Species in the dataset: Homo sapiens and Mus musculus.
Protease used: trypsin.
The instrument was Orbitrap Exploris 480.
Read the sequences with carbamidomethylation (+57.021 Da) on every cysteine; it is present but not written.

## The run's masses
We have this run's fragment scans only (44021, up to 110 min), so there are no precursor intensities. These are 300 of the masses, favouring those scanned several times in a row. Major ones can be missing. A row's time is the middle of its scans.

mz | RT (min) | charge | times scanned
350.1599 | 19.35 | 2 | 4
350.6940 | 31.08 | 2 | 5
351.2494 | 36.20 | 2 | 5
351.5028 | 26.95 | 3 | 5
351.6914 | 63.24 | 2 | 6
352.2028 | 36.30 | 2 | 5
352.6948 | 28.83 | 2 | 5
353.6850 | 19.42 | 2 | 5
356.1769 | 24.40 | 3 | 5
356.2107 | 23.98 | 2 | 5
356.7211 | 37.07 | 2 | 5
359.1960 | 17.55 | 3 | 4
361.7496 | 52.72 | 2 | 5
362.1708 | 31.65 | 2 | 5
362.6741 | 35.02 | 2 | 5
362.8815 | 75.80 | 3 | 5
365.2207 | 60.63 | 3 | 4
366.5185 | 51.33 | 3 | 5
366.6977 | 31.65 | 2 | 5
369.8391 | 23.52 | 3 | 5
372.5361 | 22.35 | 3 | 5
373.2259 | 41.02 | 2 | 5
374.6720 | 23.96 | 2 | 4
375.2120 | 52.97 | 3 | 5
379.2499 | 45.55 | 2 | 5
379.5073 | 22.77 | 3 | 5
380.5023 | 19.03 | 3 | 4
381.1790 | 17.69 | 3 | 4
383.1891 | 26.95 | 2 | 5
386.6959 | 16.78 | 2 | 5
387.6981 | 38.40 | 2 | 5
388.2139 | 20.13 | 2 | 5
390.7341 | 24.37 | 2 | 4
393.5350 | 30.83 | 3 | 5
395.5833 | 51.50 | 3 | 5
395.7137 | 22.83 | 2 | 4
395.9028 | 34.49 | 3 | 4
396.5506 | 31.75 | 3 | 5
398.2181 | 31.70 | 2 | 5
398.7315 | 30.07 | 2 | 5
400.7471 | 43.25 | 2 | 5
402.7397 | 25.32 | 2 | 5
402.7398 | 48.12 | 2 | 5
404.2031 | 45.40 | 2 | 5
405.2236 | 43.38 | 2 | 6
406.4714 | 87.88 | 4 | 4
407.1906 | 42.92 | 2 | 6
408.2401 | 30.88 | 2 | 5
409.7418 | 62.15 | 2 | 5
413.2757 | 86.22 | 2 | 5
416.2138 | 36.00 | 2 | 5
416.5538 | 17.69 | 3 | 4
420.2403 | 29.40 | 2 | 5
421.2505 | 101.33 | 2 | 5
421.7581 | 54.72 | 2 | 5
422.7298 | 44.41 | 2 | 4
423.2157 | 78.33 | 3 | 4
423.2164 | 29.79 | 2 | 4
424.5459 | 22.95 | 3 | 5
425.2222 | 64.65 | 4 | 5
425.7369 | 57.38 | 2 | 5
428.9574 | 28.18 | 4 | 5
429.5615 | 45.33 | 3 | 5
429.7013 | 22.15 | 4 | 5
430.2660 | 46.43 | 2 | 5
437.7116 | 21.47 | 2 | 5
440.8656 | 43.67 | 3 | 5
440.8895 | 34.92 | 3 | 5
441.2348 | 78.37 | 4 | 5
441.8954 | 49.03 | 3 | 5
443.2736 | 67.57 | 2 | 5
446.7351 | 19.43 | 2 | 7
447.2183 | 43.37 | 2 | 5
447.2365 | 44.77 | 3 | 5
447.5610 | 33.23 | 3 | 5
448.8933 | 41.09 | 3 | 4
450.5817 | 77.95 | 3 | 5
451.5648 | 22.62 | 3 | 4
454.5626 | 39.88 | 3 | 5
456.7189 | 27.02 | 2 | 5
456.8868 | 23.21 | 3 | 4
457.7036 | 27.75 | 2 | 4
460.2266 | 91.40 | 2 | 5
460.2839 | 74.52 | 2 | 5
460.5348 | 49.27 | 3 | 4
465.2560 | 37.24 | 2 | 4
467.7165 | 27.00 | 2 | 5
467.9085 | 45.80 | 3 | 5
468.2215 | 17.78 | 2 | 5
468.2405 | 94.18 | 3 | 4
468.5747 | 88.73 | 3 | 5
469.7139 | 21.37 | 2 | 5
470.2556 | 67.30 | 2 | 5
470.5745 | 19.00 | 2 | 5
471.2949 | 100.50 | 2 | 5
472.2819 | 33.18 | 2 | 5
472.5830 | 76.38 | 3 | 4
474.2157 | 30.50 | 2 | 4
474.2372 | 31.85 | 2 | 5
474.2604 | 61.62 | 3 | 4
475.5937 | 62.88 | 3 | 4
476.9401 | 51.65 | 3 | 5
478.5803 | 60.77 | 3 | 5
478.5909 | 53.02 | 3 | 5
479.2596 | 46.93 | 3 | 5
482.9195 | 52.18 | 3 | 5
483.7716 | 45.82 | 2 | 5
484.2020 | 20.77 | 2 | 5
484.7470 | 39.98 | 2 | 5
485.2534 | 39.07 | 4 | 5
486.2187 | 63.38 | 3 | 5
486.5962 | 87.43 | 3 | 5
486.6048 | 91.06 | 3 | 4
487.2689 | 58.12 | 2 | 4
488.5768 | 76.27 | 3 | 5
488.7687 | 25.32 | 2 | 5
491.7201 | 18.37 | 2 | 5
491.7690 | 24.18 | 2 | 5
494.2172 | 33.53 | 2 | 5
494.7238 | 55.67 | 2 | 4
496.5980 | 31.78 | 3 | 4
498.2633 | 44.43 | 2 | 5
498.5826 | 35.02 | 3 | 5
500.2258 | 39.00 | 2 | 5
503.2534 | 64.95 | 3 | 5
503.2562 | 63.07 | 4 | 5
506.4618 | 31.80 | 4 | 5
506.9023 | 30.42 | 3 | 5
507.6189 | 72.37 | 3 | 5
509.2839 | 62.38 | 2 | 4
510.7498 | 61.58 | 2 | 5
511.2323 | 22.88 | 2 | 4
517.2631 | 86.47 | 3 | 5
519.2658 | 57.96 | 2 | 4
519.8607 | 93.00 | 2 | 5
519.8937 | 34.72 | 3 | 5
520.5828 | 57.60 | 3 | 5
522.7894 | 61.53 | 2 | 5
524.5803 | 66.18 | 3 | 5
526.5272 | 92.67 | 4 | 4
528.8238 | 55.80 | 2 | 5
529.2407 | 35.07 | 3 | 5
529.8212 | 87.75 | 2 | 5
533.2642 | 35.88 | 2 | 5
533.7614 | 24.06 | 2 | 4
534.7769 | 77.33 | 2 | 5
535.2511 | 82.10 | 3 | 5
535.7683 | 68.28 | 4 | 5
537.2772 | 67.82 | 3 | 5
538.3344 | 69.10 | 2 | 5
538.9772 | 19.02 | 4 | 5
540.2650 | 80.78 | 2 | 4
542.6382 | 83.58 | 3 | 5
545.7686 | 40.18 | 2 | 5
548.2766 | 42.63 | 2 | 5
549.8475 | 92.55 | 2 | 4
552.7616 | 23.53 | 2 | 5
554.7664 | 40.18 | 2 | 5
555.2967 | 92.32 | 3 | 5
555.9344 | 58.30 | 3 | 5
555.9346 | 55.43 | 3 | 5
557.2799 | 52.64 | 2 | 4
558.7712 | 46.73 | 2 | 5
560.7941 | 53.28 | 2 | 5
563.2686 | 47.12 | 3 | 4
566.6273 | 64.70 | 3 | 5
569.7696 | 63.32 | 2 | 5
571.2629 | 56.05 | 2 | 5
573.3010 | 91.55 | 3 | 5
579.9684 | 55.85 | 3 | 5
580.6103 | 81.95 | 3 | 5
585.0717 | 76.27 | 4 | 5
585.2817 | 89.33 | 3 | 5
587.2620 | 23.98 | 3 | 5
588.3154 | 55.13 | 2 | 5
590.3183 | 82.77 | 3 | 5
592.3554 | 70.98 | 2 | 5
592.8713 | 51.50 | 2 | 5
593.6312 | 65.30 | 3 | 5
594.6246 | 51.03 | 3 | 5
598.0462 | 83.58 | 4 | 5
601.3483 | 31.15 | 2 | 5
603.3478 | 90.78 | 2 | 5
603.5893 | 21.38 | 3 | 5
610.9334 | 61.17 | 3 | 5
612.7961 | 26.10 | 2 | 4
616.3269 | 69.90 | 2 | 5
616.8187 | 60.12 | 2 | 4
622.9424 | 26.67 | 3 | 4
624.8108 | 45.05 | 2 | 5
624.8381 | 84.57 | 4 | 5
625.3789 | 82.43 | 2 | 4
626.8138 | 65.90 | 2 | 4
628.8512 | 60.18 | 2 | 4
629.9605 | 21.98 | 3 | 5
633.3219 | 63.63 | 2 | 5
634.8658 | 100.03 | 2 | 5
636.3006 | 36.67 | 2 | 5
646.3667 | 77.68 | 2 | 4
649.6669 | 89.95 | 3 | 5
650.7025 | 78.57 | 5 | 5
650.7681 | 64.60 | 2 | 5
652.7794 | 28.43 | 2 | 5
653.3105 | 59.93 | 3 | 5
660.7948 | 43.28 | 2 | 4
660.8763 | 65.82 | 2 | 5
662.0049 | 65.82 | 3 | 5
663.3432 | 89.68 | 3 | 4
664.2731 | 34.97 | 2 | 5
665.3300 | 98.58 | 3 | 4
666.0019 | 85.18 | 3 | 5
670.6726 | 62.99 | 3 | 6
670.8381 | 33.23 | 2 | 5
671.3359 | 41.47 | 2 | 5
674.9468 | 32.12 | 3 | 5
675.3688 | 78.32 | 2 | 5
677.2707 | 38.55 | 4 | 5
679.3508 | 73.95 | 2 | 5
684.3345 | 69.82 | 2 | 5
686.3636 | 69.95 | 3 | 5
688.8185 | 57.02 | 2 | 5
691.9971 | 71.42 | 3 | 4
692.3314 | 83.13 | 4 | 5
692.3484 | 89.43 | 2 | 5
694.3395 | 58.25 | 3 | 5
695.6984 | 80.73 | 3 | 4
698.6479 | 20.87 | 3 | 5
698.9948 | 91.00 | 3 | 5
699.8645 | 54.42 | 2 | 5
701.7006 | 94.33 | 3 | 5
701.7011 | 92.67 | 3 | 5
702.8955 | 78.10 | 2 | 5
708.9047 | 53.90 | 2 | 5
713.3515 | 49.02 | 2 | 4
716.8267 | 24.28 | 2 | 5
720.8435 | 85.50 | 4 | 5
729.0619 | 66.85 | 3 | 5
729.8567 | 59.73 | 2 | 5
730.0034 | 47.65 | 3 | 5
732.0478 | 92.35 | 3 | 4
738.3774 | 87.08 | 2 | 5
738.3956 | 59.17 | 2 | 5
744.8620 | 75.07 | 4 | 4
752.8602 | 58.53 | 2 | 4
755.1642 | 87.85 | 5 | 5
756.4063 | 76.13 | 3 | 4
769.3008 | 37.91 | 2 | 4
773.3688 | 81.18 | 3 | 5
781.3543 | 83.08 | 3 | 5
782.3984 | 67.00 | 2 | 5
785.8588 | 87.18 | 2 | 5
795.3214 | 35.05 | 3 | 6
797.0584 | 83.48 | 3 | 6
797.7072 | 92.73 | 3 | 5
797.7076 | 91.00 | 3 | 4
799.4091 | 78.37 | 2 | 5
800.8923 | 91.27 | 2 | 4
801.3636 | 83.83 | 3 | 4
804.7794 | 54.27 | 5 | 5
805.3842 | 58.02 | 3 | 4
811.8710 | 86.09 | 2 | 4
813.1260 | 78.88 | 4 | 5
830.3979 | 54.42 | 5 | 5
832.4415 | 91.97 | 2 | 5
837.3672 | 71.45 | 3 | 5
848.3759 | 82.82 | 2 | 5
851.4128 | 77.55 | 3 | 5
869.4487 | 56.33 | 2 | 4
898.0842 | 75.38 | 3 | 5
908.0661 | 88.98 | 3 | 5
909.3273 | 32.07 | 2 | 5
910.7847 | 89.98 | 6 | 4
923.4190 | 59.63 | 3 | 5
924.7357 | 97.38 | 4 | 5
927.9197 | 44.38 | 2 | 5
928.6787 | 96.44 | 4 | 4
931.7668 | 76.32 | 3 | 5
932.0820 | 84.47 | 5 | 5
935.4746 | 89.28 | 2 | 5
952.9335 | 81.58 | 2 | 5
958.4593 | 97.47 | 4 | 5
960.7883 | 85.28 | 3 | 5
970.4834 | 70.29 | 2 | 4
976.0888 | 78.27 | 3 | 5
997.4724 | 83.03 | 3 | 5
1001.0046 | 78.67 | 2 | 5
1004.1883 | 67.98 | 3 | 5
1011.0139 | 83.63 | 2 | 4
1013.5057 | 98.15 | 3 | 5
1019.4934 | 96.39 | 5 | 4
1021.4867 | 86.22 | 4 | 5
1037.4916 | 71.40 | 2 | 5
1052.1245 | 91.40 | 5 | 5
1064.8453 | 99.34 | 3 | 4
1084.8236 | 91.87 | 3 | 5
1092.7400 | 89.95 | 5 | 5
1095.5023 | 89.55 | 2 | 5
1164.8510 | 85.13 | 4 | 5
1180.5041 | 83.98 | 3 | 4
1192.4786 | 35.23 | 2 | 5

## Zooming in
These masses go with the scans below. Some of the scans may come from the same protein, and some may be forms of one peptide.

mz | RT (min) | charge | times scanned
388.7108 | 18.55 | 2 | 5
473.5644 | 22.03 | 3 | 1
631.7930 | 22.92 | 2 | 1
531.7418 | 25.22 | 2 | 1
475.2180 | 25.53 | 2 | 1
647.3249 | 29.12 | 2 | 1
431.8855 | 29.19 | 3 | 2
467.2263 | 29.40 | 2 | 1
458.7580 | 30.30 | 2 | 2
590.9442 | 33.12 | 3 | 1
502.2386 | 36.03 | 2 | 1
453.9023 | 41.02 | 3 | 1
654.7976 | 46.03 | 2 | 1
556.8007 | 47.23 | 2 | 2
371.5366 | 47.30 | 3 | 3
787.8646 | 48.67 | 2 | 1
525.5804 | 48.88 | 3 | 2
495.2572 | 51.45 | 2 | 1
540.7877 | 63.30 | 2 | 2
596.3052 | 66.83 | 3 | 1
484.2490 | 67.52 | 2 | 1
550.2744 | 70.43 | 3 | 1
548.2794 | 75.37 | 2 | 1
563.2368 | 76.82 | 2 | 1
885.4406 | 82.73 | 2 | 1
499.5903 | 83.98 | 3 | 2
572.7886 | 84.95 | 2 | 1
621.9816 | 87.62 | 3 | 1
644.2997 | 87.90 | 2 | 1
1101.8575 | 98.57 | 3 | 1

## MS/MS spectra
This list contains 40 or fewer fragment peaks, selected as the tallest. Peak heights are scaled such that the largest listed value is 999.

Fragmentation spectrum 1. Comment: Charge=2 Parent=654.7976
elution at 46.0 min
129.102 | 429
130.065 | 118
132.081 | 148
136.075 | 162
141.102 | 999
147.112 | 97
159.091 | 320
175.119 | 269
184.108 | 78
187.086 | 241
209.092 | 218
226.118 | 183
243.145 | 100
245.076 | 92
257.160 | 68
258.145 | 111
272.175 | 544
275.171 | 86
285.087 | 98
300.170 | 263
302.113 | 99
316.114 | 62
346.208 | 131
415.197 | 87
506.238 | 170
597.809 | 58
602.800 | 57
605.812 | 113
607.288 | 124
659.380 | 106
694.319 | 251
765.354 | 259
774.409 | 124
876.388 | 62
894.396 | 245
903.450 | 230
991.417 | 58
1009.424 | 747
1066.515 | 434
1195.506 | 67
Likeliest peptide: LWDEASTCAQK 99%
Protein: Cell division cycle protein 23 homolog (CDC23, Q9UJX2)
Identified fragments: 147.112: y(1) | 275.171: y(2) | 346.208: y(3) | 506.238: y(4) | 607.288: y(5) | 694.319: y(6) | 765.354: y(7) | 894.396: y(8) | 1009.424: y(9) | 1195.506: y(10) | 300.170: b(2) | 415.197: b(3) | 129.102: y(1)-H2O | 257.160: y(2)-H2O | 258.145: y(2)-NH3 | 876.388: y(8)-H2O | 991.417: y(9)-H2O | 272.175: a(2) | 245.076: int. DE | 302.113: int. WD | 316.114: int. DEA | 159.091: W immonium

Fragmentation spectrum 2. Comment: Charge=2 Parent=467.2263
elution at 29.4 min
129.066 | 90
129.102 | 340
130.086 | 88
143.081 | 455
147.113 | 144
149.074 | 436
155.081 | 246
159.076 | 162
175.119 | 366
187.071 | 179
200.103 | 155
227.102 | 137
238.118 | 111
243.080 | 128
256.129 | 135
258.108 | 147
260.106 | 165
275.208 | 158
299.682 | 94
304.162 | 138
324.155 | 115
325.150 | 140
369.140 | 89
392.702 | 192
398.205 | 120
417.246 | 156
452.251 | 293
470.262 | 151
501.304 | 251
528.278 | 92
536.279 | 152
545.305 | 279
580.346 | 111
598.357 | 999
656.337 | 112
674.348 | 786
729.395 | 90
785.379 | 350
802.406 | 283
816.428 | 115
Likeliest peptide: MQEQLER 99%
Protein: Mitotic spindle assembly checkpoint protein MAD1 (MAD1L1, Q9Y6D9)
Identified fragments: 175.119: y(1) | 304.162: y(2) | 417.246: y(3) | 545.305: y(4) | 674.348: y(5) | 802.406: y(6) | 260.106: b(2) | 528.278: y(4)-NH3 | 656.337: y(5)-H2O | 785.379: y(6)-NH3 | 392.702: y(6)-H2O(2+) | 243.080: b(2)-NH3

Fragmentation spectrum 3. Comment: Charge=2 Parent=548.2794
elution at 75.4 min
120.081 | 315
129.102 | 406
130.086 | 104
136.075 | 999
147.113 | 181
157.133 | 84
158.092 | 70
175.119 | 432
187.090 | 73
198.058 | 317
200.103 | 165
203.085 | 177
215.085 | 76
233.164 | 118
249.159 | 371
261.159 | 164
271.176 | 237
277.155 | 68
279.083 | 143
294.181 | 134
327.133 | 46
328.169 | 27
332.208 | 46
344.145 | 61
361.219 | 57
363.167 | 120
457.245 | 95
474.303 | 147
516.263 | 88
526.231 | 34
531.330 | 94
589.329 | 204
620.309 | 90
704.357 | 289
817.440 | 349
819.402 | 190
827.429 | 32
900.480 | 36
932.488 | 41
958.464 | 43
Likeliest peptide: YLAQYYFK 99%
Protein: Cell division cycle protein 23 homolog (CDC23, Q9UJX2)
Identified fragments: 147.113: y(1) | 294.181: y(2) | 457.245: y(3) | 620.309: y(4) | 819.402: y(6) | 932.488: y(7) | 277.155: b(2) | 129.102: y(1)-H2O | 130.086: y(1)-NH3 | 249.159: a(2) | 363.167: int. AQY | 526.231: int. AQYY | 120.081: F immonium | 136.075: Y immonium

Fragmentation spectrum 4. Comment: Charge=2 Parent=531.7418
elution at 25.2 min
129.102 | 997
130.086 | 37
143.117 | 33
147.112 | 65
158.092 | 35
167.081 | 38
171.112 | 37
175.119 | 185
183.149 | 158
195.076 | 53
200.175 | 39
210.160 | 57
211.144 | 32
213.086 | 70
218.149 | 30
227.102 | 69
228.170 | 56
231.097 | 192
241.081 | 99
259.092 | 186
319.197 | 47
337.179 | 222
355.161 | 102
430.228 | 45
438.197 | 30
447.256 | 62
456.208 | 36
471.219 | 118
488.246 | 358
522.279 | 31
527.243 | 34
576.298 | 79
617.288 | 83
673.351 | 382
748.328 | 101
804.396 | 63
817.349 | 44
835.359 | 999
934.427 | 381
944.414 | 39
Likeliest peptide: EEMPEQTAK 99%
Protein: Intraflagellar transport protein 81 homolog (IFT81, Q8WYA0)
Identified fragments: 147.112: y(1) | 218.149: y(2) | 319.197: y(3) | 447.256: y(4) | 576.298: y(5) | 673.351: y(6) | 337.179: y(6)(2+) | 804.396: y(7) | 259.092: b(2) | 129.102: y(1)-H2O | 130.086: y(1)-NH3 | 430.228: y(4)-NH3 | 241.081: b(2)-H2O | 231.097: a(2) | 355.161: int. PEQ | 456.208: int. PEQT | 527.243: int. PEQTA

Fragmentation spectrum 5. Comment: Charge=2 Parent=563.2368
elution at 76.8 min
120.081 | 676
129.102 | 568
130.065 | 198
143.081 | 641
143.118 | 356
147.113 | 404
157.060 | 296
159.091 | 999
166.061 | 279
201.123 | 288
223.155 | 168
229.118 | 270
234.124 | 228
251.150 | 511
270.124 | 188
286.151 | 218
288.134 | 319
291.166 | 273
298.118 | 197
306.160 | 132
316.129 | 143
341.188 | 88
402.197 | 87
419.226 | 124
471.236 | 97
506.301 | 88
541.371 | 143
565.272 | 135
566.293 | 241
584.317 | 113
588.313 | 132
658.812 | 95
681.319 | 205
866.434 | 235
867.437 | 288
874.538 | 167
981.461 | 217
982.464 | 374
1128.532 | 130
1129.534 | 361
Likeliest peptide: no reliable match
Seems to contain ions of: AAVEWFDGKDFQGSK, 3+, precursor 562.27. Ions: 143.081: b(2) | 147.113: y(1) | 291.166: y(3) | 419.226: y(4) | 566.293: y(5) | 681.319: y(6) | 866.434: y(8) | 981.461: y(9) | 1128.532: y(10)

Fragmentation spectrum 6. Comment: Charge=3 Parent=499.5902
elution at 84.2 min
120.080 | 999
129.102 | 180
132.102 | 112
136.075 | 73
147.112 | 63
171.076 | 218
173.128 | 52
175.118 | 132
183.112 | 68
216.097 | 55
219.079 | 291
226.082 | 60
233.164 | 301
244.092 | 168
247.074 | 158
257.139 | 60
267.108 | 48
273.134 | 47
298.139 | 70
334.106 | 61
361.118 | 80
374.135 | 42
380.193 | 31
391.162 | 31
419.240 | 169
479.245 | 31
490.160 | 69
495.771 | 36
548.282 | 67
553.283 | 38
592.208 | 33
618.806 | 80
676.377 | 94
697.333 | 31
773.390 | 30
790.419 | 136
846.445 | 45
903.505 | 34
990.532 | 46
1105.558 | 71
Likeliest peptide: FIMDSLNKEPFR 99%
Protein: Intraflagellar transport protein 81 homolog (IFT81, Q8WYA0)
Identified fragments: 175.118: y(1) | 419.240: y(3) | 548.282: y(4) | 676.377: y(5) | 790.419: y(6) | 903.505: y(7) | 990.532: y(8) | 495.771: y(8)(2+) | 1105.558: y(9) | 553.283: y(9)(2+) | 618.806: y(10)(2+) | 773.390: y(6)-NH3 | 233.164: a(2) | 219.079: int. MD-CO | 247.074: int. MD | 334.106: int. MDS | 120.080: F immonium

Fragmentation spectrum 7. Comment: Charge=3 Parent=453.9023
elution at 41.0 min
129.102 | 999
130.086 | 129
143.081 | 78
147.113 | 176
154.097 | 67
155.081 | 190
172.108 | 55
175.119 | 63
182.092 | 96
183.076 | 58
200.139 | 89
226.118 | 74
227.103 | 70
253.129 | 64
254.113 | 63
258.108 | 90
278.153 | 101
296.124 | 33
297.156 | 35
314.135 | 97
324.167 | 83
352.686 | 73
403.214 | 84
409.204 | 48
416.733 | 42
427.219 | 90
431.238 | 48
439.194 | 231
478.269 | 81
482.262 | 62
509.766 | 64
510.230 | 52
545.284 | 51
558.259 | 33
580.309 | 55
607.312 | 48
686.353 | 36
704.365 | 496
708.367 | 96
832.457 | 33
Likeliest peptide: QAAADAKPESLMK 99%
Protein: Intraflagellar transport protein 81 homolog (IFT81, Q8WYA0)
Identified fragments: 147.113: y(1) | 278.153: y(2) | 478.269: y(4) | 607.312: y(5) | 704.365: y(6) | 352.686: y(6)(2+) | 832.457: y(7) | 416.733: y(7)(2+) | 509.766: y(9)(2+) | 545.284: y(10)(2+) | 129.102: y(1)-H2O | 130.086: y(1)-NH3 | 686.353: y(6)-H2O | 182.092: b(2)-H2O | 183.076: b(2)-NH3 | 253.129: b(3)-H2O | 254.113: b(3)-NH3 | 324.167: b(4)-H2O | 439.194: b(5)-H2O | 510.230: b(6)-H2O | 172.108: a(2) | 143.081: int. AA | 200.139: int. AK | 227.103: int. PE | 258.108: int. AAD | 296.124: int. PES-H2O | 314.135: int. PES | 427.219: int. PESL | 558.259: int. PESLM

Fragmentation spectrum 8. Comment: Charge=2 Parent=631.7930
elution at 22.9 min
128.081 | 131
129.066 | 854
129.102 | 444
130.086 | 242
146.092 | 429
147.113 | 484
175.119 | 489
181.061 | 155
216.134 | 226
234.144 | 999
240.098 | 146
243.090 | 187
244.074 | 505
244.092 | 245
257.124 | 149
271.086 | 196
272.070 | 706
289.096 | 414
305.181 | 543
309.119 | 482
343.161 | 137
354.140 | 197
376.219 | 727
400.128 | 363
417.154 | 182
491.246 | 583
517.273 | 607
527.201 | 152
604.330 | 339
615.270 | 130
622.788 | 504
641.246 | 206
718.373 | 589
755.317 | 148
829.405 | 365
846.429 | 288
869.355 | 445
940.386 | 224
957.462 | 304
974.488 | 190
Likeliest peptide: QCQQNLDAASK 99%
Protein: Mitotic spindle assembly checkpoint protein MAD1 (MAD1L1, Q9Y6D9)
Identified fragments: 147.113: y(1) | 234.144: y(2) | 305.181: y(3) | 376.219: y(4) | 491.246: y(5) | 604.330: y(6) | 718.373: y(7) | 846.429: y(8) | 974.488: y(9) | 289.096: b(2) | 417.154: b(3) | 129.102: y(1)-H2O | 130.086: y(1)-NH3 | 216.134: y(2)-H2O | 829.405: y(8)-NH3 | 957.462: y(9)-NH3 | 271.086: b(2)-H2O | 272.070: b(2)-NH3 | 400.128: b(3)-NH3 | 527.201: b(4)-H2O | 641.246: b(5)-H2O | 755.317: b(6)-NH3 | 869.355: b(7)-H2O | 940.386: b(8)-H2O | 622.788: precursor-H2O(2+) | 257.124: int. QQ | 343.161: int. NLD

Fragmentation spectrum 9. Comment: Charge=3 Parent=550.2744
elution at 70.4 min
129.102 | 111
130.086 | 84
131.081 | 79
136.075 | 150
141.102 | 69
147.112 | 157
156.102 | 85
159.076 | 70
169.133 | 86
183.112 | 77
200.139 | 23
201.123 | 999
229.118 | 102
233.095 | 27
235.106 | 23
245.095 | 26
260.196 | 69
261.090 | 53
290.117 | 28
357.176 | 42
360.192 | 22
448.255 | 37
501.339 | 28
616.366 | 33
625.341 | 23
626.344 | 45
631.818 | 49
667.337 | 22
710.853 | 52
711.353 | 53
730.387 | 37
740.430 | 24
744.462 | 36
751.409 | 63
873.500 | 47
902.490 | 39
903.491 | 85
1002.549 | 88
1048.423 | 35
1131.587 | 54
Likeliest peptide: DISAMEEEKDQLIK 99%
Protein: Intraflagellar transport protein 81 homolog (IFT81, Q8WYA0)
Identified fragments: 147.112: y(1) | 260.196: y(2) | 501.339: y(4) | 616.366: y(5) | 744.462: y(6) | 873.500: y(7) | 1002.549: y(8) | 1131.587: y(9) | 631.818: y(10)(2+) | 667.337: y(11)(2+) | 710.853: y(12)(2+) | 229.118: b(2) | 129.102: y(1)-H2O | 130.086: y(1)-NH3 | 201.123: a(2) | 131.081: int. SA-CO | 159.076: int. SA | 233.095: int. ME-CO | 261.090: int. ME | 290.117: int. SAM | 357.176: int. DQL | 711.353: y(12)(2+) isotope

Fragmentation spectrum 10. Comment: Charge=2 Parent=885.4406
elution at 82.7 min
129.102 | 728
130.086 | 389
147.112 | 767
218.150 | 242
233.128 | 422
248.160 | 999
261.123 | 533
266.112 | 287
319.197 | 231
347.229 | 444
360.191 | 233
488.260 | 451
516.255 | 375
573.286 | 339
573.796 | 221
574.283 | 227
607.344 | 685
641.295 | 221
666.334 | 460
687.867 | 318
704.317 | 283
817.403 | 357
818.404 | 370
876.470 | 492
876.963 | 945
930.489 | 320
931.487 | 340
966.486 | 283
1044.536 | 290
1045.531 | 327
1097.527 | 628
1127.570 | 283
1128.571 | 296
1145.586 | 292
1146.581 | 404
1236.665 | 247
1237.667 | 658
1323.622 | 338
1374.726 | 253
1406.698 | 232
Against scan 4, the neutral mass is about 707.40 Da heavier. The peaks in common include scan 4's y(1), y(2) and y(3). Moved by the same mass: scan 4's b(2) to 966.486 (b(8) here).
Likeliest peptide: [-17.0265]-QLVDIREEMPEQTAK 99%
Protein: Intraflagellar transport protein 81 homolog (IFT81, Q8WYA0)
Identified fragments: 147.112: y(1) | 218.150: y(2) | 319.197: y(3) | 666.334: y(11)(2+) | 966.486: b(8) | 1097.527: b(9) | 1323.622: b(11) | 129.102: y(1)-H2O | 130.086: y(1)-NH3

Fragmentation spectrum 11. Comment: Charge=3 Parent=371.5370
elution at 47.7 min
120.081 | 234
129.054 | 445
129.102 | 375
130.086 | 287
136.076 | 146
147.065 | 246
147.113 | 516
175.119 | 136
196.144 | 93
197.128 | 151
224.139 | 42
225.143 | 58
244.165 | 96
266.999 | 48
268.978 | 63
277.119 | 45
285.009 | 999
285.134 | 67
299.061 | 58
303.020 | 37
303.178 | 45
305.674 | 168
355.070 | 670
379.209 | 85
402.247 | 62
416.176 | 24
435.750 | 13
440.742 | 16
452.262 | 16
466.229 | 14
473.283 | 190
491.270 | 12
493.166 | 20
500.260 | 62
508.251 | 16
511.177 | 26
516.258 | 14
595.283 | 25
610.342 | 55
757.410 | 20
Likeliest peptide: NQLFHAVQR 99%
Protein: Intraflagellar transport protein 81 homolog (IFT81, Q8WYA0)
Identified fragments: 175.119: y(1) | 303.178: y(2) | 402.247: y(3) | 473.283: y(4) | 610.342: y(5) | 305.674: y(5)(2+) | 757.410: y(6) | 379.209: y(6)(2+) | 435.750: y(7)(2+) | 491.270: y(8)-NH3(2+) | 120.081: F immonium

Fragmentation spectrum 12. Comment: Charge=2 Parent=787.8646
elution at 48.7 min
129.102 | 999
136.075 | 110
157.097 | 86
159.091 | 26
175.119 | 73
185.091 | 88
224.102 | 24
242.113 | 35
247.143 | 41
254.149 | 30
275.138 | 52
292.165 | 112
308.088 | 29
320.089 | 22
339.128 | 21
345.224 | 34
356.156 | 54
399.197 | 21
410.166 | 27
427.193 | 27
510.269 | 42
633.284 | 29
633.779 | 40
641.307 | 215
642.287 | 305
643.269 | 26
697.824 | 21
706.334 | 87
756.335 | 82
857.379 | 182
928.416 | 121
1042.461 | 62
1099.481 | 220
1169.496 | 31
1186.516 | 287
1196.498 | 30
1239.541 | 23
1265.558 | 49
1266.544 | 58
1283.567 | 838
Likeliest peptide: YKPSGNATDMSTFR 99%
Protein: Intraflagellar transport protein 81 homolog (IFT81, Q8WYA0)
Identified fragments: 175.119: y(1) | 510.269: y(4) | 641.307: y(5) | 756.335: y(6) | 857.379: y(7) | 928.416: y(8) | 1042.461: y(9) | 1099.481: y(10) | 1186.516: y(11) | 1283.567: y(12) | 642.287: y(12)(2+) | 706.334: y(13)(2+) | 292.165: b(2) | 1169.496: y(11)-NH3 | 1265.558: y(12)-H2O | 1266.544: y(12)-NH3 | 633.284: y(12)-H2O(2+) | 633.779: y(12)-NH3(2+) | 697.824: y(13)-NH3(2+) | 275.138: b(2)-NH3 | 157.097: int. PS-CO | 185.091: int. PS | 224.102: int. PSG-H2O | 242.113: int. PSG | 356.156: int. PSGN | 427.193: int. PSGNA | 136.075: Y immonium

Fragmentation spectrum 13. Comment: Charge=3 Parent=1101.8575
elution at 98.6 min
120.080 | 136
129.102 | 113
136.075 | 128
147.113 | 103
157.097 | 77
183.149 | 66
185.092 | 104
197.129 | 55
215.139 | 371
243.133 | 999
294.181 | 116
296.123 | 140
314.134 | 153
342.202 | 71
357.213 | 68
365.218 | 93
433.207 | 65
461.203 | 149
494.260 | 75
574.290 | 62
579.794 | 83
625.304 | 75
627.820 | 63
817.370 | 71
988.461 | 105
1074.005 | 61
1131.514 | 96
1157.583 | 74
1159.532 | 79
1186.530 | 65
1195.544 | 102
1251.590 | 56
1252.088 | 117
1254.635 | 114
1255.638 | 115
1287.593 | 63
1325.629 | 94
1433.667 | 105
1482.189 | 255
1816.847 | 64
Likeliest peptide: LEVPSEFLQDETVADTNKQYEELMEAFK 90%
Protein: Intraflagellar transport protein 81 homolog (IFT81, Q8WYA0)
Identified fragments: 147.113: y(1) | 294.181: y(2) | 365.218: y(3) | 494.260: y(4) | 625.304: y(5) | 1159.532: y(9) | 1816.847: y(15) | 1251.590: y(21)(2+) | 243.133: b(2) | 342.202: b(3) | 129.102: y(1)-H2O | 1186.530: y(20)-NH3(2+) | 215.139: a(2) | 157.097: int. PS-CO | 185.092: int. PS | 197.129: int. VP | 296.123: int. PSE-H2O | 314.134: int. PSE | 461.203: int. PSEF | 574.290: int. PSEFL | 120.080: F immonium | 136.075: Y immonium | 1252.088: y(21)(2+) isotope

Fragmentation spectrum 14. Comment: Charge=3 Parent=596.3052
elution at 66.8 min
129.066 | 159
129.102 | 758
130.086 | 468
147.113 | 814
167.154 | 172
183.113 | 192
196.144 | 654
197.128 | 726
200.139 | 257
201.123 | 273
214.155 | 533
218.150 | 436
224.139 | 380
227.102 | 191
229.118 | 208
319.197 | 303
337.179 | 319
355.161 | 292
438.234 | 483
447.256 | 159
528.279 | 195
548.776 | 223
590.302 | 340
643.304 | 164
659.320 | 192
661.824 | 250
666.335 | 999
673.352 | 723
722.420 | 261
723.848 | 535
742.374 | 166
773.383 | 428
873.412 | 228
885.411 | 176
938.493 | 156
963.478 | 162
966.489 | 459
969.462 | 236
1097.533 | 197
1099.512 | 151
Compared with scan 10, the neutral mass is about 17.03 Da heavier. Shared peaks include scan 10's y(1), y(2), y(3) and y(11)(2+).
Likeliest peptide: QLVDIREEMPEQTAK 99%
Protein: Intraflagellar transport protein 81 homolog (IFT81, Q8WYA0)
Identified fragments: 147.113: y(1) | 218.150: y(2) | 319.197: y(3) | 447.256: y(4) | 673.352: y(6) | 337.179: y(6)(2+) | 666.335: y(11)(2+) | 723.848: y(12)(2+) | 773.383: y(13)(2+) | 129.102: y(1)-H2O | 130.086: y(1)-NH3 | 200.139: y(2)-H2O | 201.123: y(2)-NH3 | 224.139: b(2)-H2O | 438.234: b(4)-H2O | 966.489: b(8)-NH3 | 1097.533: b(9)-NH3 | 548.776: b(9)-H2O(2+) | 661.824: b(11)-H2O(2+) | 214.155: a(2) | 590.302: precursor-H2O(3+) | 227.102: int. PE | 229.118: int. DI | 355.161: int. PEQ | 528.279: int. IREE

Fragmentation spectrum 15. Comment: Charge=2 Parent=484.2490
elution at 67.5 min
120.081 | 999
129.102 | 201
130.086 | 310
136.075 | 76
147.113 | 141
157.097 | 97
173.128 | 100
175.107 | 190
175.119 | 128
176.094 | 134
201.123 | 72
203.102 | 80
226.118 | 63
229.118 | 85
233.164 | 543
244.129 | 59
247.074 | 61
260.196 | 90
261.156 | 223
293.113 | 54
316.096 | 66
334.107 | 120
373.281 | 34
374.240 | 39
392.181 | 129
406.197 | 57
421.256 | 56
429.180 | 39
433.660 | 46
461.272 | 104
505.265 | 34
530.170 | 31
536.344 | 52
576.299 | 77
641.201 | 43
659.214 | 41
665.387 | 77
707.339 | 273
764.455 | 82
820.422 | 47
Against scan 6, this peptide measures about 529.27 Da lighter. Shifted by that mass: that scan's y(5) to 147.113 (y(1) here), y(7) to 374.240 (y(3) here), y(8) to 461.272 (y(4) here), y(9) to 576.299 (y(5) here).
Likeliest peptide: FIMDSLNK 99%
Protein: Intraflagellar transport protein 81 homolog (IFT81, Q8WYA0)
Identified fragments: 147.113: y(1) | 374.240: y(3) | 461.272: y(4) | 576.299: y(5) | 820.422: y(7) | 261.156: b(2) | 707.339: b(6) | 129.102: y(1)-H2O | 130.086: y(1)-NH3 | 244.129: y(2)-NH3 | 233.164: a(2) | 173.128: int. SL-CO | 201.123: int. SL | 247.074: int. MD | 316.096: int. MDS-H2O | 334.107: int. MDS | 120.081: F immonium
Likely also present: TTVEYLIK, 2+, precursor 483.78. Ions: 203.102: b(2) | 260.196: y(2) | 373.281: y(3) | 536.344: y(4) | 665.387: y(5) | 764.455: y(6)

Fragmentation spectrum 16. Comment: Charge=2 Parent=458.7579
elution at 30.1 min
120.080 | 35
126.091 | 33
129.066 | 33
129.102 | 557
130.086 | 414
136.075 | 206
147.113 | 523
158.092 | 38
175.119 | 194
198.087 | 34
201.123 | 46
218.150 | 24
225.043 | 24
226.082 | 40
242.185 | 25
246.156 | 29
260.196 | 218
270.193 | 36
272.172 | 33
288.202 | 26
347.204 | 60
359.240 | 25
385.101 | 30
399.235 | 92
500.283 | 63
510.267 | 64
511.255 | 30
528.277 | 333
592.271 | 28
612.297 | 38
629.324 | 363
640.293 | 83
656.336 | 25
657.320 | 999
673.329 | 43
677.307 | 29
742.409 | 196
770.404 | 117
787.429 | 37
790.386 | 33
Likeliest peptide: RLEEEIK 95%
Protein: Intraflagellar transport protein 81 homolog (IFT81, Q8WYA0)
Identified fragments: 147.113: y(1) | 260.196: y(2) | 270.193: b(2) | 399.235: b(3) | 528.277: b(4) | 657.320: b(5) | 770.404: b(6) | 129.102: y(1)-H2O | 130.086: y(1)-NH3 | 242.185: y(2)-H2O | 510.267: b(4)-H2O | 511.255: b(4)-NH3 | 640.293: b(5)-NH3 | 500.283: a(4) | 629.324: a(5) | 742.409: a(6)

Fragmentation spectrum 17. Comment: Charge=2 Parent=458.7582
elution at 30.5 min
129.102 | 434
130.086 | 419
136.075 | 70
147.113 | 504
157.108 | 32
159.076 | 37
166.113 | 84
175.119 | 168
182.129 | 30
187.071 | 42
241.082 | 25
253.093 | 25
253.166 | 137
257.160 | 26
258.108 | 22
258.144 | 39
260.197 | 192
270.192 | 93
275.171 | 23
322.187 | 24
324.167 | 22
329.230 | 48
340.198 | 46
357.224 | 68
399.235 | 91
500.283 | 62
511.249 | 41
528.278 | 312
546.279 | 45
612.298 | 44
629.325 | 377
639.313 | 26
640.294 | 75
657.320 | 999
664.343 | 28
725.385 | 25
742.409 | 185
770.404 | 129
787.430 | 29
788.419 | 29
The same precursor as scan 16 and at about the same time. Recurring here: that scan's b(2), b(3), b(4), b(5), b(6), y(1) and y(2).
Likeliest peptide: RLEEEIK 95%
Protein: Intraflagellar transport protein 81 homolog (IFT81, Q8WYA0)
Identified fragments: 147.113: y(1) | 260.197: y(2) | 324.167: y(5)(2+) | 270.192: b(2) | 399.235: b(3) | 528.278: b(4) | 657.320: b(5) | 770.404: b(6) | 129.102: y(1)-H2O | 130.086: y(1)-NH3 | 253.166: b(2)-NH3 | 511.249: b(4)-NH3 | 639.313: b(5)-H2O | 640.294: b(5)-NH3 | 500.283: a(4) | 629.325: a(5) | 742.409: a(6)

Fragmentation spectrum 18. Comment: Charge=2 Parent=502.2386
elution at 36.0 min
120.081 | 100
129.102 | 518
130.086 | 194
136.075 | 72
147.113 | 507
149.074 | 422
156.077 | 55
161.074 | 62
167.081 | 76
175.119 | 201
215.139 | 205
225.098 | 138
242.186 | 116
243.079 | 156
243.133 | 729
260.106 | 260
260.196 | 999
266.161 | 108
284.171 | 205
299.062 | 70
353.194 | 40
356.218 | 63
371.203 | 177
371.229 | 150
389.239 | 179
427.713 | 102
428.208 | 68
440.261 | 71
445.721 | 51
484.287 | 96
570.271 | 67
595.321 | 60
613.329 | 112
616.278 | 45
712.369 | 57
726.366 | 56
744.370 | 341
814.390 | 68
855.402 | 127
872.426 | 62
Likeliest peptide: MQMELSHK 99%
Protein: Mitotic spindle assembly checkpoint protein MAD1 (MAD1L1, Q9Y6D9)
Identified fragments: 147.113: y(1) | 284.171: y(2) | 371.203: y(3) | 484.287: y(4) | 613.329: y(5) | 744.370: y(6) | 872.426: y(7) | 260.106: b(2) | 129.102: y(1)-H2O | 130.086: y(1)-NH3 | 266.161: y(2)-H2O | 353.194: y(3)-H2O | 595.321: y(5)-H2O | 855.402: y(7)-NH3 | 427.713: y(7)-H2O(2+) | 428.208: y(7)-NH3(2+) | 243.079: b(2)-NH3

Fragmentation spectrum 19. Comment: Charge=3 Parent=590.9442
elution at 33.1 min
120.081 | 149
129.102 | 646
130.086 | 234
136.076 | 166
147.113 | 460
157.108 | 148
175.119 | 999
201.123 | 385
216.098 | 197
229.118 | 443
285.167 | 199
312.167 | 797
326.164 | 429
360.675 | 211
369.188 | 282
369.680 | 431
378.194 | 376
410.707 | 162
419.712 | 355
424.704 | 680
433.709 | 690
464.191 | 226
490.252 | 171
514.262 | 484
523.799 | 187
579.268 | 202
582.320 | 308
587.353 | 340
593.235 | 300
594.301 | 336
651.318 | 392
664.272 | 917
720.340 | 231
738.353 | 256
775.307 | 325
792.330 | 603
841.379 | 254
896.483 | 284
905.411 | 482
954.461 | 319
Likeliest peptide: LREDHSQLQAECER 99%
Protein: Mitotic spindle assembly checkpoint protein MAD1 (MAD1L1, Q9Y6D9)
Identified fragments: 175.119: y(1) | 464.191: y(3) | 593.235: y(4) | 664.272: y(5) | 792.330: y(6) | 905.411: y(7) | 514.262: b(4) | 651.318: b(5) | 326.164: b(5)(2+) | 738.353: b(6) | 369.680: b(6)(2+) | 433.709: b(7)(2+) | 490.252: b(8)(2+) | 157.108: y(1)-H2O | 775.307: y(6)-NH3 | 720.340: b(6)-H2O | 360.675: b(6)-H2O(2+) | 424.704: b(7)-H2O(2+) | 216.098: int. SQ

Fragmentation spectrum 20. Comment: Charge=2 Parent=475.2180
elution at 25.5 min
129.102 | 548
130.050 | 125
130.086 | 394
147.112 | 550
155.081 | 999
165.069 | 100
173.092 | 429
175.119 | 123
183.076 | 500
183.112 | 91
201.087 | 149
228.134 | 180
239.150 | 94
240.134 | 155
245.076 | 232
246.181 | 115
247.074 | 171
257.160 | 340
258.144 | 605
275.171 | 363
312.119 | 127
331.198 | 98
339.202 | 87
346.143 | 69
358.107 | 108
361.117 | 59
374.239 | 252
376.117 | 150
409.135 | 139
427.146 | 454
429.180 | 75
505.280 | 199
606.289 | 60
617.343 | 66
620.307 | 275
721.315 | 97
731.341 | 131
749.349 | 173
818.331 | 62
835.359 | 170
Likeliest peptide: EAEDMVQK 99%
Protein: Mitotic spindle assembly checkpoint protein MAD1 (MAD1L1, Q9Y6D9)
Identified fragments: 147.112: y(1) | 275.171: y(2) | 374.239: y(3) | 505.280: y(4) | 620.307: y(5) | 749.349: y(6) | 201.087: b(2) | 129.102: y(1)-H2O | 130.086: y(1)-NH3 | 257.160: y(2)-H2O | 258.144: y(2)-NH3 | 731.341: y(6)-H2O | 183.076: b(2)-H2O | 312.119: b(3)-H2O | 427.146: b(4)-H2O | 173.092: a(2) | 228.134: int. VQ | 245.076: int. ED | 247.074: int. DM | 346.143: int. DMV | 358.107: int. EDM-H2O | 376.117: int. EDM

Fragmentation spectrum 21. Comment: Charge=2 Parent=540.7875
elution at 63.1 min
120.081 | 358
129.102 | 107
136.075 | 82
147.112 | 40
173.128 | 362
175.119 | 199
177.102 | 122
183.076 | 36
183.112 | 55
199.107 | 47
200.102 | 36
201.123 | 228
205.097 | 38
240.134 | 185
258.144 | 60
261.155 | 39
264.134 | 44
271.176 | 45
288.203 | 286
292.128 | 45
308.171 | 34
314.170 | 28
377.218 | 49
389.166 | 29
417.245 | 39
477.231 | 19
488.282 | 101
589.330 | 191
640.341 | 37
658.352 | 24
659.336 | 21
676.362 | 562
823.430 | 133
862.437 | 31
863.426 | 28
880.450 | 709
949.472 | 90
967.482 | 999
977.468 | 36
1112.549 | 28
Likeliest peptide: ISGFSTAEIR 99%
Protein: Intraflagellar transport protein 81 homolog (IFT81, Q8WYA0)
Identified fragments: 175.119: y(1) | 288.203: y(2) | 417.245: y(3) | 488.282: y(4) | 589.330: y(5) | 676.362: y(6) | 823.430: y(7) | 880.450: y(8) | 967.482: y(9) | 201.123: b(2) | 258.144: b(3) | 271.176: y(2)-NH3 | 658.352: y(6)-H2O | 659.336: y(6)-NH3 | 862.437: y(8)-H2O | 863.426: y(8)-NH3 | 949.472: y(9)-H2O | 183.112: b(2)-H2O | 240.134: b(3)-H2O | 173.128: a(2) | 177.102: int. GF-CO | 205.097: int. GF | 292.128: int. SGF | 314.170: int. AEI | 389.166: int. STAE | 120.081: F immonium

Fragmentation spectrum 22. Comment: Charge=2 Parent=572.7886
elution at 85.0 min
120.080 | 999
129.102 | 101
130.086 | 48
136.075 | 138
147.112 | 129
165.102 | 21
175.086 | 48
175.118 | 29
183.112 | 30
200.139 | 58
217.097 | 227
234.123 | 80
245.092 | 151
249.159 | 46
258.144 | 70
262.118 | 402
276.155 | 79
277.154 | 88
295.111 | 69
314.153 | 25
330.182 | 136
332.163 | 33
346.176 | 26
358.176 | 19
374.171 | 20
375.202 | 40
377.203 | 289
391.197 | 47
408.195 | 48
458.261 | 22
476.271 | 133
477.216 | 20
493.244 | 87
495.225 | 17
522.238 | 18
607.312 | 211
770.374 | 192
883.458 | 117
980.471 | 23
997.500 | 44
Likeliest peptide: FNLYMVTEK 99%
Protein: Intraflagellar transport protein 81 homolog (IFT81, Q8WYA0)
Identified fragments: 147.112: y(1) | 276.155: y(2) | 377.203: y(3) | 476.271: y(4) | 607.312: y(5) | 770.374: y(6) | 883.458: y(7) | 997.500: y(8) | 262.118: b(2) | 375.202: b(3) | 129.102: y(1)-H2O | 130.086: y(1)-NH3 | 258.144: y(2)-H2O | 458.261: y(4)-H2O | 245.092: b(2)-NH3 | 358.176: b(3)-NH3 | 234.123: a(2) | 249.159: int. LY-CO | 277.154: int. LY | 295.111: int. YM | 314.153: int. MVT-H2O | 332.163: int. MVT | 391.197: int. NLY | 408.195: int. LYM | 495.225: int. YMVT | 522.238: int. NLYM | 120.080: F immonium | 136.075: Y immonium

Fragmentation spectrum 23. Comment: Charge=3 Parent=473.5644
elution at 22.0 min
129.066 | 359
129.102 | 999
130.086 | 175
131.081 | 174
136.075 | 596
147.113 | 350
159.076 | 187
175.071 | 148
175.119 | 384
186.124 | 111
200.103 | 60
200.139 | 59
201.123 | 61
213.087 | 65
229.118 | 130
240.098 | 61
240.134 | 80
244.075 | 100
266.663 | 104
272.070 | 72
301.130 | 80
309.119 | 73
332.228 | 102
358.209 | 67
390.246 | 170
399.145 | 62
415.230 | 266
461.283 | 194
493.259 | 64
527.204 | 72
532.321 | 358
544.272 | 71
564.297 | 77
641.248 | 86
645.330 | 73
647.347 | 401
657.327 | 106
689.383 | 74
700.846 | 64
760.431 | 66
Relative to scan 8, this peptide measures about 156.10 Da heavier. Shifted by that mass: scan 8's y(2) to 390.246 (y(3) here), y(3) to 461.283 (y(4) here), y(4) to 532.321 (y(5) here), y(5) to 647.347 (y(6) here), y(6) to 760.431 (y(7) here).
Likeliest peptide: QCQQNLDAASKR 99%
Protein: Mitotic spindle assembly checkpoint protein MAD1 (MAD1L1, Q9Y6D9)
Identified fragments: 175.119: y(1) | 390.246: y(3) | 461.283: y(4) | 532.321: y(5) | 266.663: y(5)(2+) | 647.347: y(6) | 760.431: y(7) | 493.259: y(9)-NH3(2+) | 272.070: b(2)-NH3 | 399.145: b(3)-H2O | 527.204: b(4)-H2O | 641.248: b(5)-H2O | 358.209: int. AASK

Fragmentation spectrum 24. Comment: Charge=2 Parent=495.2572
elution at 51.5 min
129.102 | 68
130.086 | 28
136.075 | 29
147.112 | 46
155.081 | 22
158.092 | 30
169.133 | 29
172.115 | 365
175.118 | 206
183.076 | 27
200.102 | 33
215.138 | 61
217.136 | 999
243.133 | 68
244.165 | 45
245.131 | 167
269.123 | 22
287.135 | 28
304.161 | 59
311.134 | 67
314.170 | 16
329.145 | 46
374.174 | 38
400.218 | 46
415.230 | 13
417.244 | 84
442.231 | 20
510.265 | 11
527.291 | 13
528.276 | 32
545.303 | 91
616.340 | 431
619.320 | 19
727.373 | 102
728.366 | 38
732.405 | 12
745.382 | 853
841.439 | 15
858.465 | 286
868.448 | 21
Likeliest peptide: MLEAQLER 99%
Protein: Mitotic spindle assembly checkpoint protein MAD1 (MAD1L1, Q9Y6D9)
Identified fragments: 175.118: y(1) | 304.161: y(2) | 417.244: y(3) | 545.303: y(4) | 616.340: y(5) | 745.382: y(6) | 858.465: y(7) | 245.131: b(2) | 374.174: b(3) | 158.092: y(1)-NH3 | 287.135: y(2)-NH3 | 400.218: y(3)-NH3 | 527.291: y(4)-H2O | 528.276: y(4)-NH3 | 727.373: y(6)-H2O | 841.439: y(7)-NH3 | 217.136: a(2) | 200.102: int. AQ | 215.138: int. LE-CO | 243.133: int. LE | 311.134: int. EAQ-H2O | 314.170: int. LEA | 329.145: int. EAQ | 442.231: int. LEAQ

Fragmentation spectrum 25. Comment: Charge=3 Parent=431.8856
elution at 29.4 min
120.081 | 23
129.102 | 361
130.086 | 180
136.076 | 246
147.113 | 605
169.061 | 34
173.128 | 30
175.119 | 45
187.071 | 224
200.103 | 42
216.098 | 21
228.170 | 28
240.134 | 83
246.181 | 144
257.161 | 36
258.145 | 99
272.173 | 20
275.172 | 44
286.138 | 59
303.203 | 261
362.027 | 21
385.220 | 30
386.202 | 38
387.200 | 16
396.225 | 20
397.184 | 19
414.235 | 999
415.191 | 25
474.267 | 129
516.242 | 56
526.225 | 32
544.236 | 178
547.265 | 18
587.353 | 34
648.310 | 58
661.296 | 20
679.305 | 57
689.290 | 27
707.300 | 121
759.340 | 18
Likeliest peptide: EREEYLAQQK 99%
Protein: Intraflagellar transport protein 81 homolog (IFT81, Q8WYA0)
Identified fragments: 147.113: y(1) | 275.172: y(2) | 474.267: y(4) | 587.353: y(5) | 415.191: b(3) | 544.236: b(4) | 707.300: b(5) | 129.102: y(1)-H2O | 130.086: y(1)-NH3 | 257.161: y(2)-H2O | 258.145: y(2)-NH3 | 385.220: y(3)-H2O | 386.202: y(3)-NH3 | 397.184: b(3)-H2O | 526.225: b(4)-H2O | 689.290: b(5)-H2O | 387.200: a(3) | 516.242: a(4) | 679.305: a(5) | 136.076: Y immonium

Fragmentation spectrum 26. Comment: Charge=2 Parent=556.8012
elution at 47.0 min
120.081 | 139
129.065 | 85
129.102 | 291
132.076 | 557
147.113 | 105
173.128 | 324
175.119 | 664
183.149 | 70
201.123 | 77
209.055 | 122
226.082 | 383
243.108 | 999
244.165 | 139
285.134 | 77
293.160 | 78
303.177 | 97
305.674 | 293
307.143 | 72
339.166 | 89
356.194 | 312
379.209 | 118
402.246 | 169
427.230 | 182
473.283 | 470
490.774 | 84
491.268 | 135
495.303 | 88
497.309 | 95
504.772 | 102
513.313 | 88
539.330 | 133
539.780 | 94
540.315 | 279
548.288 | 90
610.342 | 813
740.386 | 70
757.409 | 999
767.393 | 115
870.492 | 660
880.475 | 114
The same neutral mass as scan 11, at another charge. The peaks in common include scan 11's y(1), y(2), y(3), y(4), y(5), y(5)(2+), y(6) and y(6)(2+).
Likeliest peptide: NQLFHAVQR 99%
Protein: Intraflagellar transport protein 81 homolog (IFT81, Q8WYA0)
Identified fragments: 175.119: y(1) | 303.177: y(2) | 402.246: y(3) | 473.283: y(4) | 610.342: y(5) | 305.674: y(5)(2+) | 757.409: y(6) | 379.209: y(6)(2+) | 870.492: y(7) | 243.108: b(2) | 356.194: b(3) | 740.386: y(6)-NH3 | 491.268: y(8)-NH3(2+) | 226.082: b(2)-NH3 | 339.166: b(3)-NH3 | 548.288: precursor-NH3(2+) | 285.134: int. FH | 120.081: F immonium

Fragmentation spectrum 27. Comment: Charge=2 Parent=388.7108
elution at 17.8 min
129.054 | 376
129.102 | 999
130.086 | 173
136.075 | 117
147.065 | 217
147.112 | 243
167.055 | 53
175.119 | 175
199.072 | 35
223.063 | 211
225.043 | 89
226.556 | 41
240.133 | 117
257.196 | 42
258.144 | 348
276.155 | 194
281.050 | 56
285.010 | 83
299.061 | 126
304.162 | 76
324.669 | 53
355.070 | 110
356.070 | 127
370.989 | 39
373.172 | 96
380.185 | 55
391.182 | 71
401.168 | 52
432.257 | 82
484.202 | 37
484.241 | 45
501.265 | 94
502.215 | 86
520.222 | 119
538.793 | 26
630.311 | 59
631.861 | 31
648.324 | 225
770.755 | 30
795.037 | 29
Likeliest peptide: KEVSGEK 20%; or KGSDLEK 15%; or KTAAEEK 10%
Another sequence also explains some of the peaks.
Protein: Isoform 3 of Formin-1 (FMN1, Q68DA7-3), if the peptide is right
Identified fragments, assuming the first: 147.112: y(1) | 276.155: y(2) | 648.324: y(6) | 258.144: b(2) | 501.265: b(5) | 630.311: b(6) | 129.102: y(1)-H2O | 130.086: y(1)-NH3 | 240.133: b(2)-H2O | 484.241: b(5)-NH3 | 373.172: int. EVSG

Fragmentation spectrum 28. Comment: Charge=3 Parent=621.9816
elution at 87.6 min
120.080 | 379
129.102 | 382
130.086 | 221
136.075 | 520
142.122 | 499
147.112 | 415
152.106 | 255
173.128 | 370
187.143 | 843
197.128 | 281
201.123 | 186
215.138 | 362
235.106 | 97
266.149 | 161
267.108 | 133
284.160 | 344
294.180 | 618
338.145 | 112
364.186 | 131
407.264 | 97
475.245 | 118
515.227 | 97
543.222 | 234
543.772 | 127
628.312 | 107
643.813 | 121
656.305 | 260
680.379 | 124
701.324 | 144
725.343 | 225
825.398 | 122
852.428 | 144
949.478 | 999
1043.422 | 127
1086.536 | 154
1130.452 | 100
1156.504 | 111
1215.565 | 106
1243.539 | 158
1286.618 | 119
Likeliest peptide: LTSLYAEHPGDCLIFK 99%
Protein: Mitotic spindle assembly checkpoint protein MAD1 (MAD1L1, Q9Y6D9)
Identified fragments: 147.112: y(1) | 294.180: y(2) | 407.264: y(3) | 680.379: y(5) | 852.428: y(7) | 949.478: y(8) | 475.245: y(8)(2+) | 1086.536: y(9) | 543.772: y(9)(2+) | 1286.618: y(11) | 643.813: y(11)(2+) | 725.343: y(12)(2+) | 825.398: y(14)(2+) | 215.138: b(2) | 129.102: y(1)-H2O | 130.086: y(1)-NH3 | 197.128: b(2)-H2O | 284.160: b(3)-H2O | 187.143: a(2) | 173.128: int. SL-CO | 201.123: int. SL | 235.106: int. YA | 267.108: int. EH | 338.145: int. AEH | 364.186: int. SLY | 543.222: int. PGDCL | 656.305: int. PGDCLI | 120.080: F immonium | 136.075: Y immonium

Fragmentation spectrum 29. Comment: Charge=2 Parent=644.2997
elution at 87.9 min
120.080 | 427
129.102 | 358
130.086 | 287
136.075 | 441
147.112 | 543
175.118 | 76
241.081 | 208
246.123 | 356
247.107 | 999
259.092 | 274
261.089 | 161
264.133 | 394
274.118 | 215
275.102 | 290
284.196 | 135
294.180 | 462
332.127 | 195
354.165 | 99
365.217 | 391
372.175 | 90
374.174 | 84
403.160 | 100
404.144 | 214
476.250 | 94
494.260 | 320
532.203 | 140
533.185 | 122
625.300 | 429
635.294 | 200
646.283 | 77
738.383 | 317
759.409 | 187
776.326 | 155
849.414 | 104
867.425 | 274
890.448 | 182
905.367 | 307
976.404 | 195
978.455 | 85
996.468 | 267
Against scan 13, this peptide measures about 2015.97 Da lighter. Shared peaks include scan 13's y(1), y(2), y(3), y(4) and y(5).
Likeliest peptide: QYEELMEAFK 99%
Protein: Intraflagellar transport protein 81 homolog (IFT81, Q8WYA0)
Identified fragments: 147.112: y(1) | 294.180: y(2) | 365.217: y(3) | 494.260: y(4) | 625.300: y(5) | 738.383: y(6) | 867.425: y(7) | 996.468: y(8) | 129.102: y(1)-H2O | 130.086: y(1)-NH3 | 476.250: y(4)-H2O | 849.414: y(7)-H2O | 978.455: y(8)-H2O | 274.118: b(2)-H2O | 275.102: b(2)-NH3 | 403.160: b(3)-H2O | 404.144: b(3)-NH3 | 532.203: b(4)-H2O | 533.185: b(4)-NH3 | 776.326: b(6)-H2O | 905.367: b(7)-H2O | 976.404: b(8)-H2O | 264.133: a(2) | 635.294: precursor-H2O(2+) | 241.081: int. EE-H2O | 259.092: int. EE | 261.089: int. ME | 332.127: int. MEA | 354.165: int. EEL-H2O | 372.175: int. EEL | 374.174: int. ELM | 120.080: F immonium | 136.075: Y immonium

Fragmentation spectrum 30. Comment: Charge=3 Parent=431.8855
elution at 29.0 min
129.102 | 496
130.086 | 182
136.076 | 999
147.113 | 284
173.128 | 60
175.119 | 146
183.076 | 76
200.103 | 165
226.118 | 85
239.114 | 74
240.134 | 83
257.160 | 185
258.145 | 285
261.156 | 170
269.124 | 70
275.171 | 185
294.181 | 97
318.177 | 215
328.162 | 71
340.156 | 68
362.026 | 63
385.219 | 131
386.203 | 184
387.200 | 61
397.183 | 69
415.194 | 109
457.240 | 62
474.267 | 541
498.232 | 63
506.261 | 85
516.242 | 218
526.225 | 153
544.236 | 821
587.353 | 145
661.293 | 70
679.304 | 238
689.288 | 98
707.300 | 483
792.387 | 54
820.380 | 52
The same precursor as scan 25 and at about the same time. Recurring here: scan 25's b(3), b(4), b(5), y(1), y(2), y(4) and y(5).
Likeliest peptide: EREEYLAQQK 99%
Protein: Intraflagellar transport protein 81 homolog (IFT81, Q8WYA0)
Identified fragments: 147.113: y(1) | 275.171: y(2) | 474.267: y(4) | 587.353: y(5) | 294.181: y(5)(2+) | 415.194: b(3) | 544.236: b(4) | 707.300: b(5) | 820.380: b(6) | 129.102: y(1)-H2O | 130.086: y(1)-NH3 | 257.160: y(2)-H2O | 258.145: y(2)-NH3 | 385.219: y(3)-H2O | 386.203: y(3)-NH3 | 457.240: y(4)-NH3 | 269.124: b(2)-NH3 | 397.183: b(3)-H2O | 526.225: b(4)-H2O | 689.288: b(5)-H2O | 387.200: a(3) | 516.242: a(4) | 679.304: a(5) | 792.387: a(6) | 200.103: int. AQ | 328.162: int. AQQ | 136.076: Y immonium

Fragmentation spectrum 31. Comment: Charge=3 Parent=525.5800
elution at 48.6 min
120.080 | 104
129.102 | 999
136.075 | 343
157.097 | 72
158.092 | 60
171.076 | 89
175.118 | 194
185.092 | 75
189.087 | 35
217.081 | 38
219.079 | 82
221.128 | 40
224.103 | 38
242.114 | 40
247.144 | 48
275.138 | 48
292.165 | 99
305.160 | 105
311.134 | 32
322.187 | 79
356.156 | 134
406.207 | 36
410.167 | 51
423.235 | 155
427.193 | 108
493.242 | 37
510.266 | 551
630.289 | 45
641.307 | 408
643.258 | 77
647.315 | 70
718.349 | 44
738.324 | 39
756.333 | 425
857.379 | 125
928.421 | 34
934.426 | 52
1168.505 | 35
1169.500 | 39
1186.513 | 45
The same neutral mass as scan 12, at another charge and at about the same time. Recurring here: scan 12's b(2), y(1), y(4), y(5), y(6), y(7), y(8) and y(11).
Likeliest peptide: YKPSGNATDMSTFR 90%; or KYPSGNATDMSTFR 5%
The peaks leave doubt about the order of one residue pair.
Protein: Intraflagellar transport protein 81 homolog (IFT81, Q8WYA0)
Identified fragments, assuming the first: 175.118: y(1) | 322.187: y(2) | 423.235: y(3) | 510.266: y(4) | 641.307: y(5) | 756.333: y(6) | 857.379: y(7) | 928.421: y(8) | 1186.513: y(11) | 292.165: b(2) | 647.315: b(6) | 718.349: b(7) | 934.426: b(9) | 158.092: y(1)-NH3 | 305.160: y(2)-NH3 | 406.207: y(3)-NH3 | 493.242: y(4)-NH3 | 738.324: y(6)-H2O | 1168.505: y(11)-H2O | 275.138: b(2)-NH3 | 630.289: b(6)-NH3 | 157.097: int. PS-CO | 171.076: int. ST-H2O | 185.092: int. PS | 189.087: int. ST | 217.081: int. TD | 219.079: int. MS | 224.103: int. PSG-H2O | 242.114: int. PSG | 356.156: int. PSGN | 427.193: int. PSGNA | 120.080: F immonium | 136.075: Y immonium | 1169.500: y(11)-H2O isotope

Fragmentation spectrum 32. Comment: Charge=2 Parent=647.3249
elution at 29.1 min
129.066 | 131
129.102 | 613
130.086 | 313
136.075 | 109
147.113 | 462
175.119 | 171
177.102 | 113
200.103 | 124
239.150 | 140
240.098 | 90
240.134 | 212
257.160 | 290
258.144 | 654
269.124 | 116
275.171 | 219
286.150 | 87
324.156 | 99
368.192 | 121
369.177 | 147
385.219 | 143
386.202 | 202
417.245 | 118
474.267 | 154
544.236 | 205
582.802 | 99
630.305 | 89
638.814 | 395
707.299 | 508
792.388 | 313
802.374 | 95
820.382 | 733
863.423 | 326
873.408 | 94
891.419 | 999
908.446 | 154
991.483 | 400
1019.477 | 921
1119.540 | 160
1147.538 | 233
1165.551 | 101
Same neutral mass as scan 25, in a different charge state and at about the same time. The peaks in common include that scan's b(4), b(5), y(1), y(2) and y(4).
Likeliest peptide: EREEYLAQQK 99%
Protein: Intraflagellar transport protein 81 homolog (IFT81, Q8WYA0)
Identified fragments: 147.113: y(1) | 275.171: y(2) | 474.267: y(4) | 582.802: y(9)(2+) | 286.150: b(2) | 544.236: b(4) | 707.299: b(5) | 820.382: b(6) | 891.419: b(7) | 1019.477: b(8) | 1147.538: b(9) | 129.102: y(1)-H2O | 130.086: y(1)-NH3 | 257.160: y(2)-H2O | 258.144: y(2)-NH3 | 385.219: y(3)-H2O | 386.202: y(3)-NH3 | 269.124: b(2)-NH3 | 802.374: b(6)-H2O | 873.408: b(7)-H2O | 792.388: a(6) | 863.423: a(7) | 991.483: a(8) | 1119.540: a(9) | 638.814: precursor-NH3(2+) | 200.103: int. AQ | 136.075: Y immonium

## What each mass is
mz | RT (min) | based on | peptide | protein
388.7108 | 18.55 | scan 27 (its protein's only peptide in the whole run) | KEVSGEK (only a guess) | FMN1, if the peptide is right (rests on one peptide)
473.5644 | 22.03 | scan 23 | QCQQNLDAASKR | MAD1L1
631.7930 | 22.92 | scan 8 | QCQQNLDAASK | MAD1L1
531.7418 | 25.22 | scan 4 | EEMPEQTAK | IFT81
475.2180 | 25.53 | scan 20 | EAEDMVQK | MAD1L1
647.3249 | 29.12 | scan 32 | EREEYLAQQK | IFT81
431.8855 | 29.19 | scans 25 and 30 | EREEYLAQQK | IFT81
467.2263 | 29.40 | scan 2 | MQEQLER | MAD1L1
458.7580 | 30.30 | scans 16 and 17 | RLEEEIK | IFT81
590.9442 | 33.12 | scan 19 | LREDHSQLQAECER | MAD1L1
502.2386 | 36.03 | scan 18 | MQMELSHK | MAD1L1
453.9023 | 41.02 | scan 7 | QAAADAKPESLMK | IFT81
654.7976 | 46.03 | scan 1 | LWDEASTCAQK | CDC23
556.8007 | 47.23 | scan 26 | NQLFHAVQR | IFT81
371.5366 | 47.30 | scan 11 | NQLFHAVQR | IFT81
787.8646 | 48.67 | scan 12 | YKPSGNATDMSTFR | IFT81
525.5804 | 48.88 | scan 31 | YKPSGNATDMSTFR | IFT81
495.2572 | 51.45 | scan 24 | MLEAQLER | MAD1L1
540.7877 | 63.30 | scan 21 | ISGFSTAEIR | IFT81
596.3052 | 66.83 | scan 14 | QLVDIREEMPEQTAK | IFT81
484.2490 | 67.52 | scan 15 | FIMDSLNK | IFT81
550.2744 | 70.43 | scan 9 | DISAMEEEKDQLIK | IFT81
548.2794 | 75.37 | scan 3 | YLAQYYFK | CDC23
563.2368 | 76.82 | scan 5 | unknown | -
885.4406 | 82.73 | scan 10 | [-17.0265]-QLVDIREEMPEQTAK | IFT81
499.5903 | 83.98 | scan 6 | FIMDSLNKEPFR | IFT81
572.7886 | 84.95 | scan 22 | FNLYMVTEK | IFT81
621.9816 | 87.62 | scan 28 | LTSLYAEHPGDCLIFK | MAD1L1
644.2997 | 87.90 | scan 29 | QYEELMEAFK | IFT81
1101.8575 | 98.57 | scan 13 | LEVPSEFLQDETVADTNKQYEELMEAFK | IFT81

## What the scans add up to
- Scans 1 and 3: 2 peptides of Cell division cycle protein 23 homolog (CDC23, Q9UJX2). These scans cover residues 515-522 and 525-535 of its 597 residues.
- Scans 2, 8, 18, 19, 20, 23, 24 and 28: 8 peptides of Mitotic spindle assembly checkpoint protein MAD1 (MAD1L1, Q9Y6D9). These scans cover residues 72-79, 124-130, 133-144, 437-444, 521-528, 557-570 and 651-666 of its 718 residues.
- Scans 4, 6, 7, 9, 10, 11, 12, 13, 14, 15, 16, 17, 21, 22, 25, 26, 29, 30, 31 and 32: 14 peptides of Intraflagellar transport protein 81 homolog (IFT81, Q8WYA0). These scans cover residues 7-18, 49-63, 74-87, 125-152, 163-172, 174-187, 217-226, 231-239 and 252-280 of its 676 residues.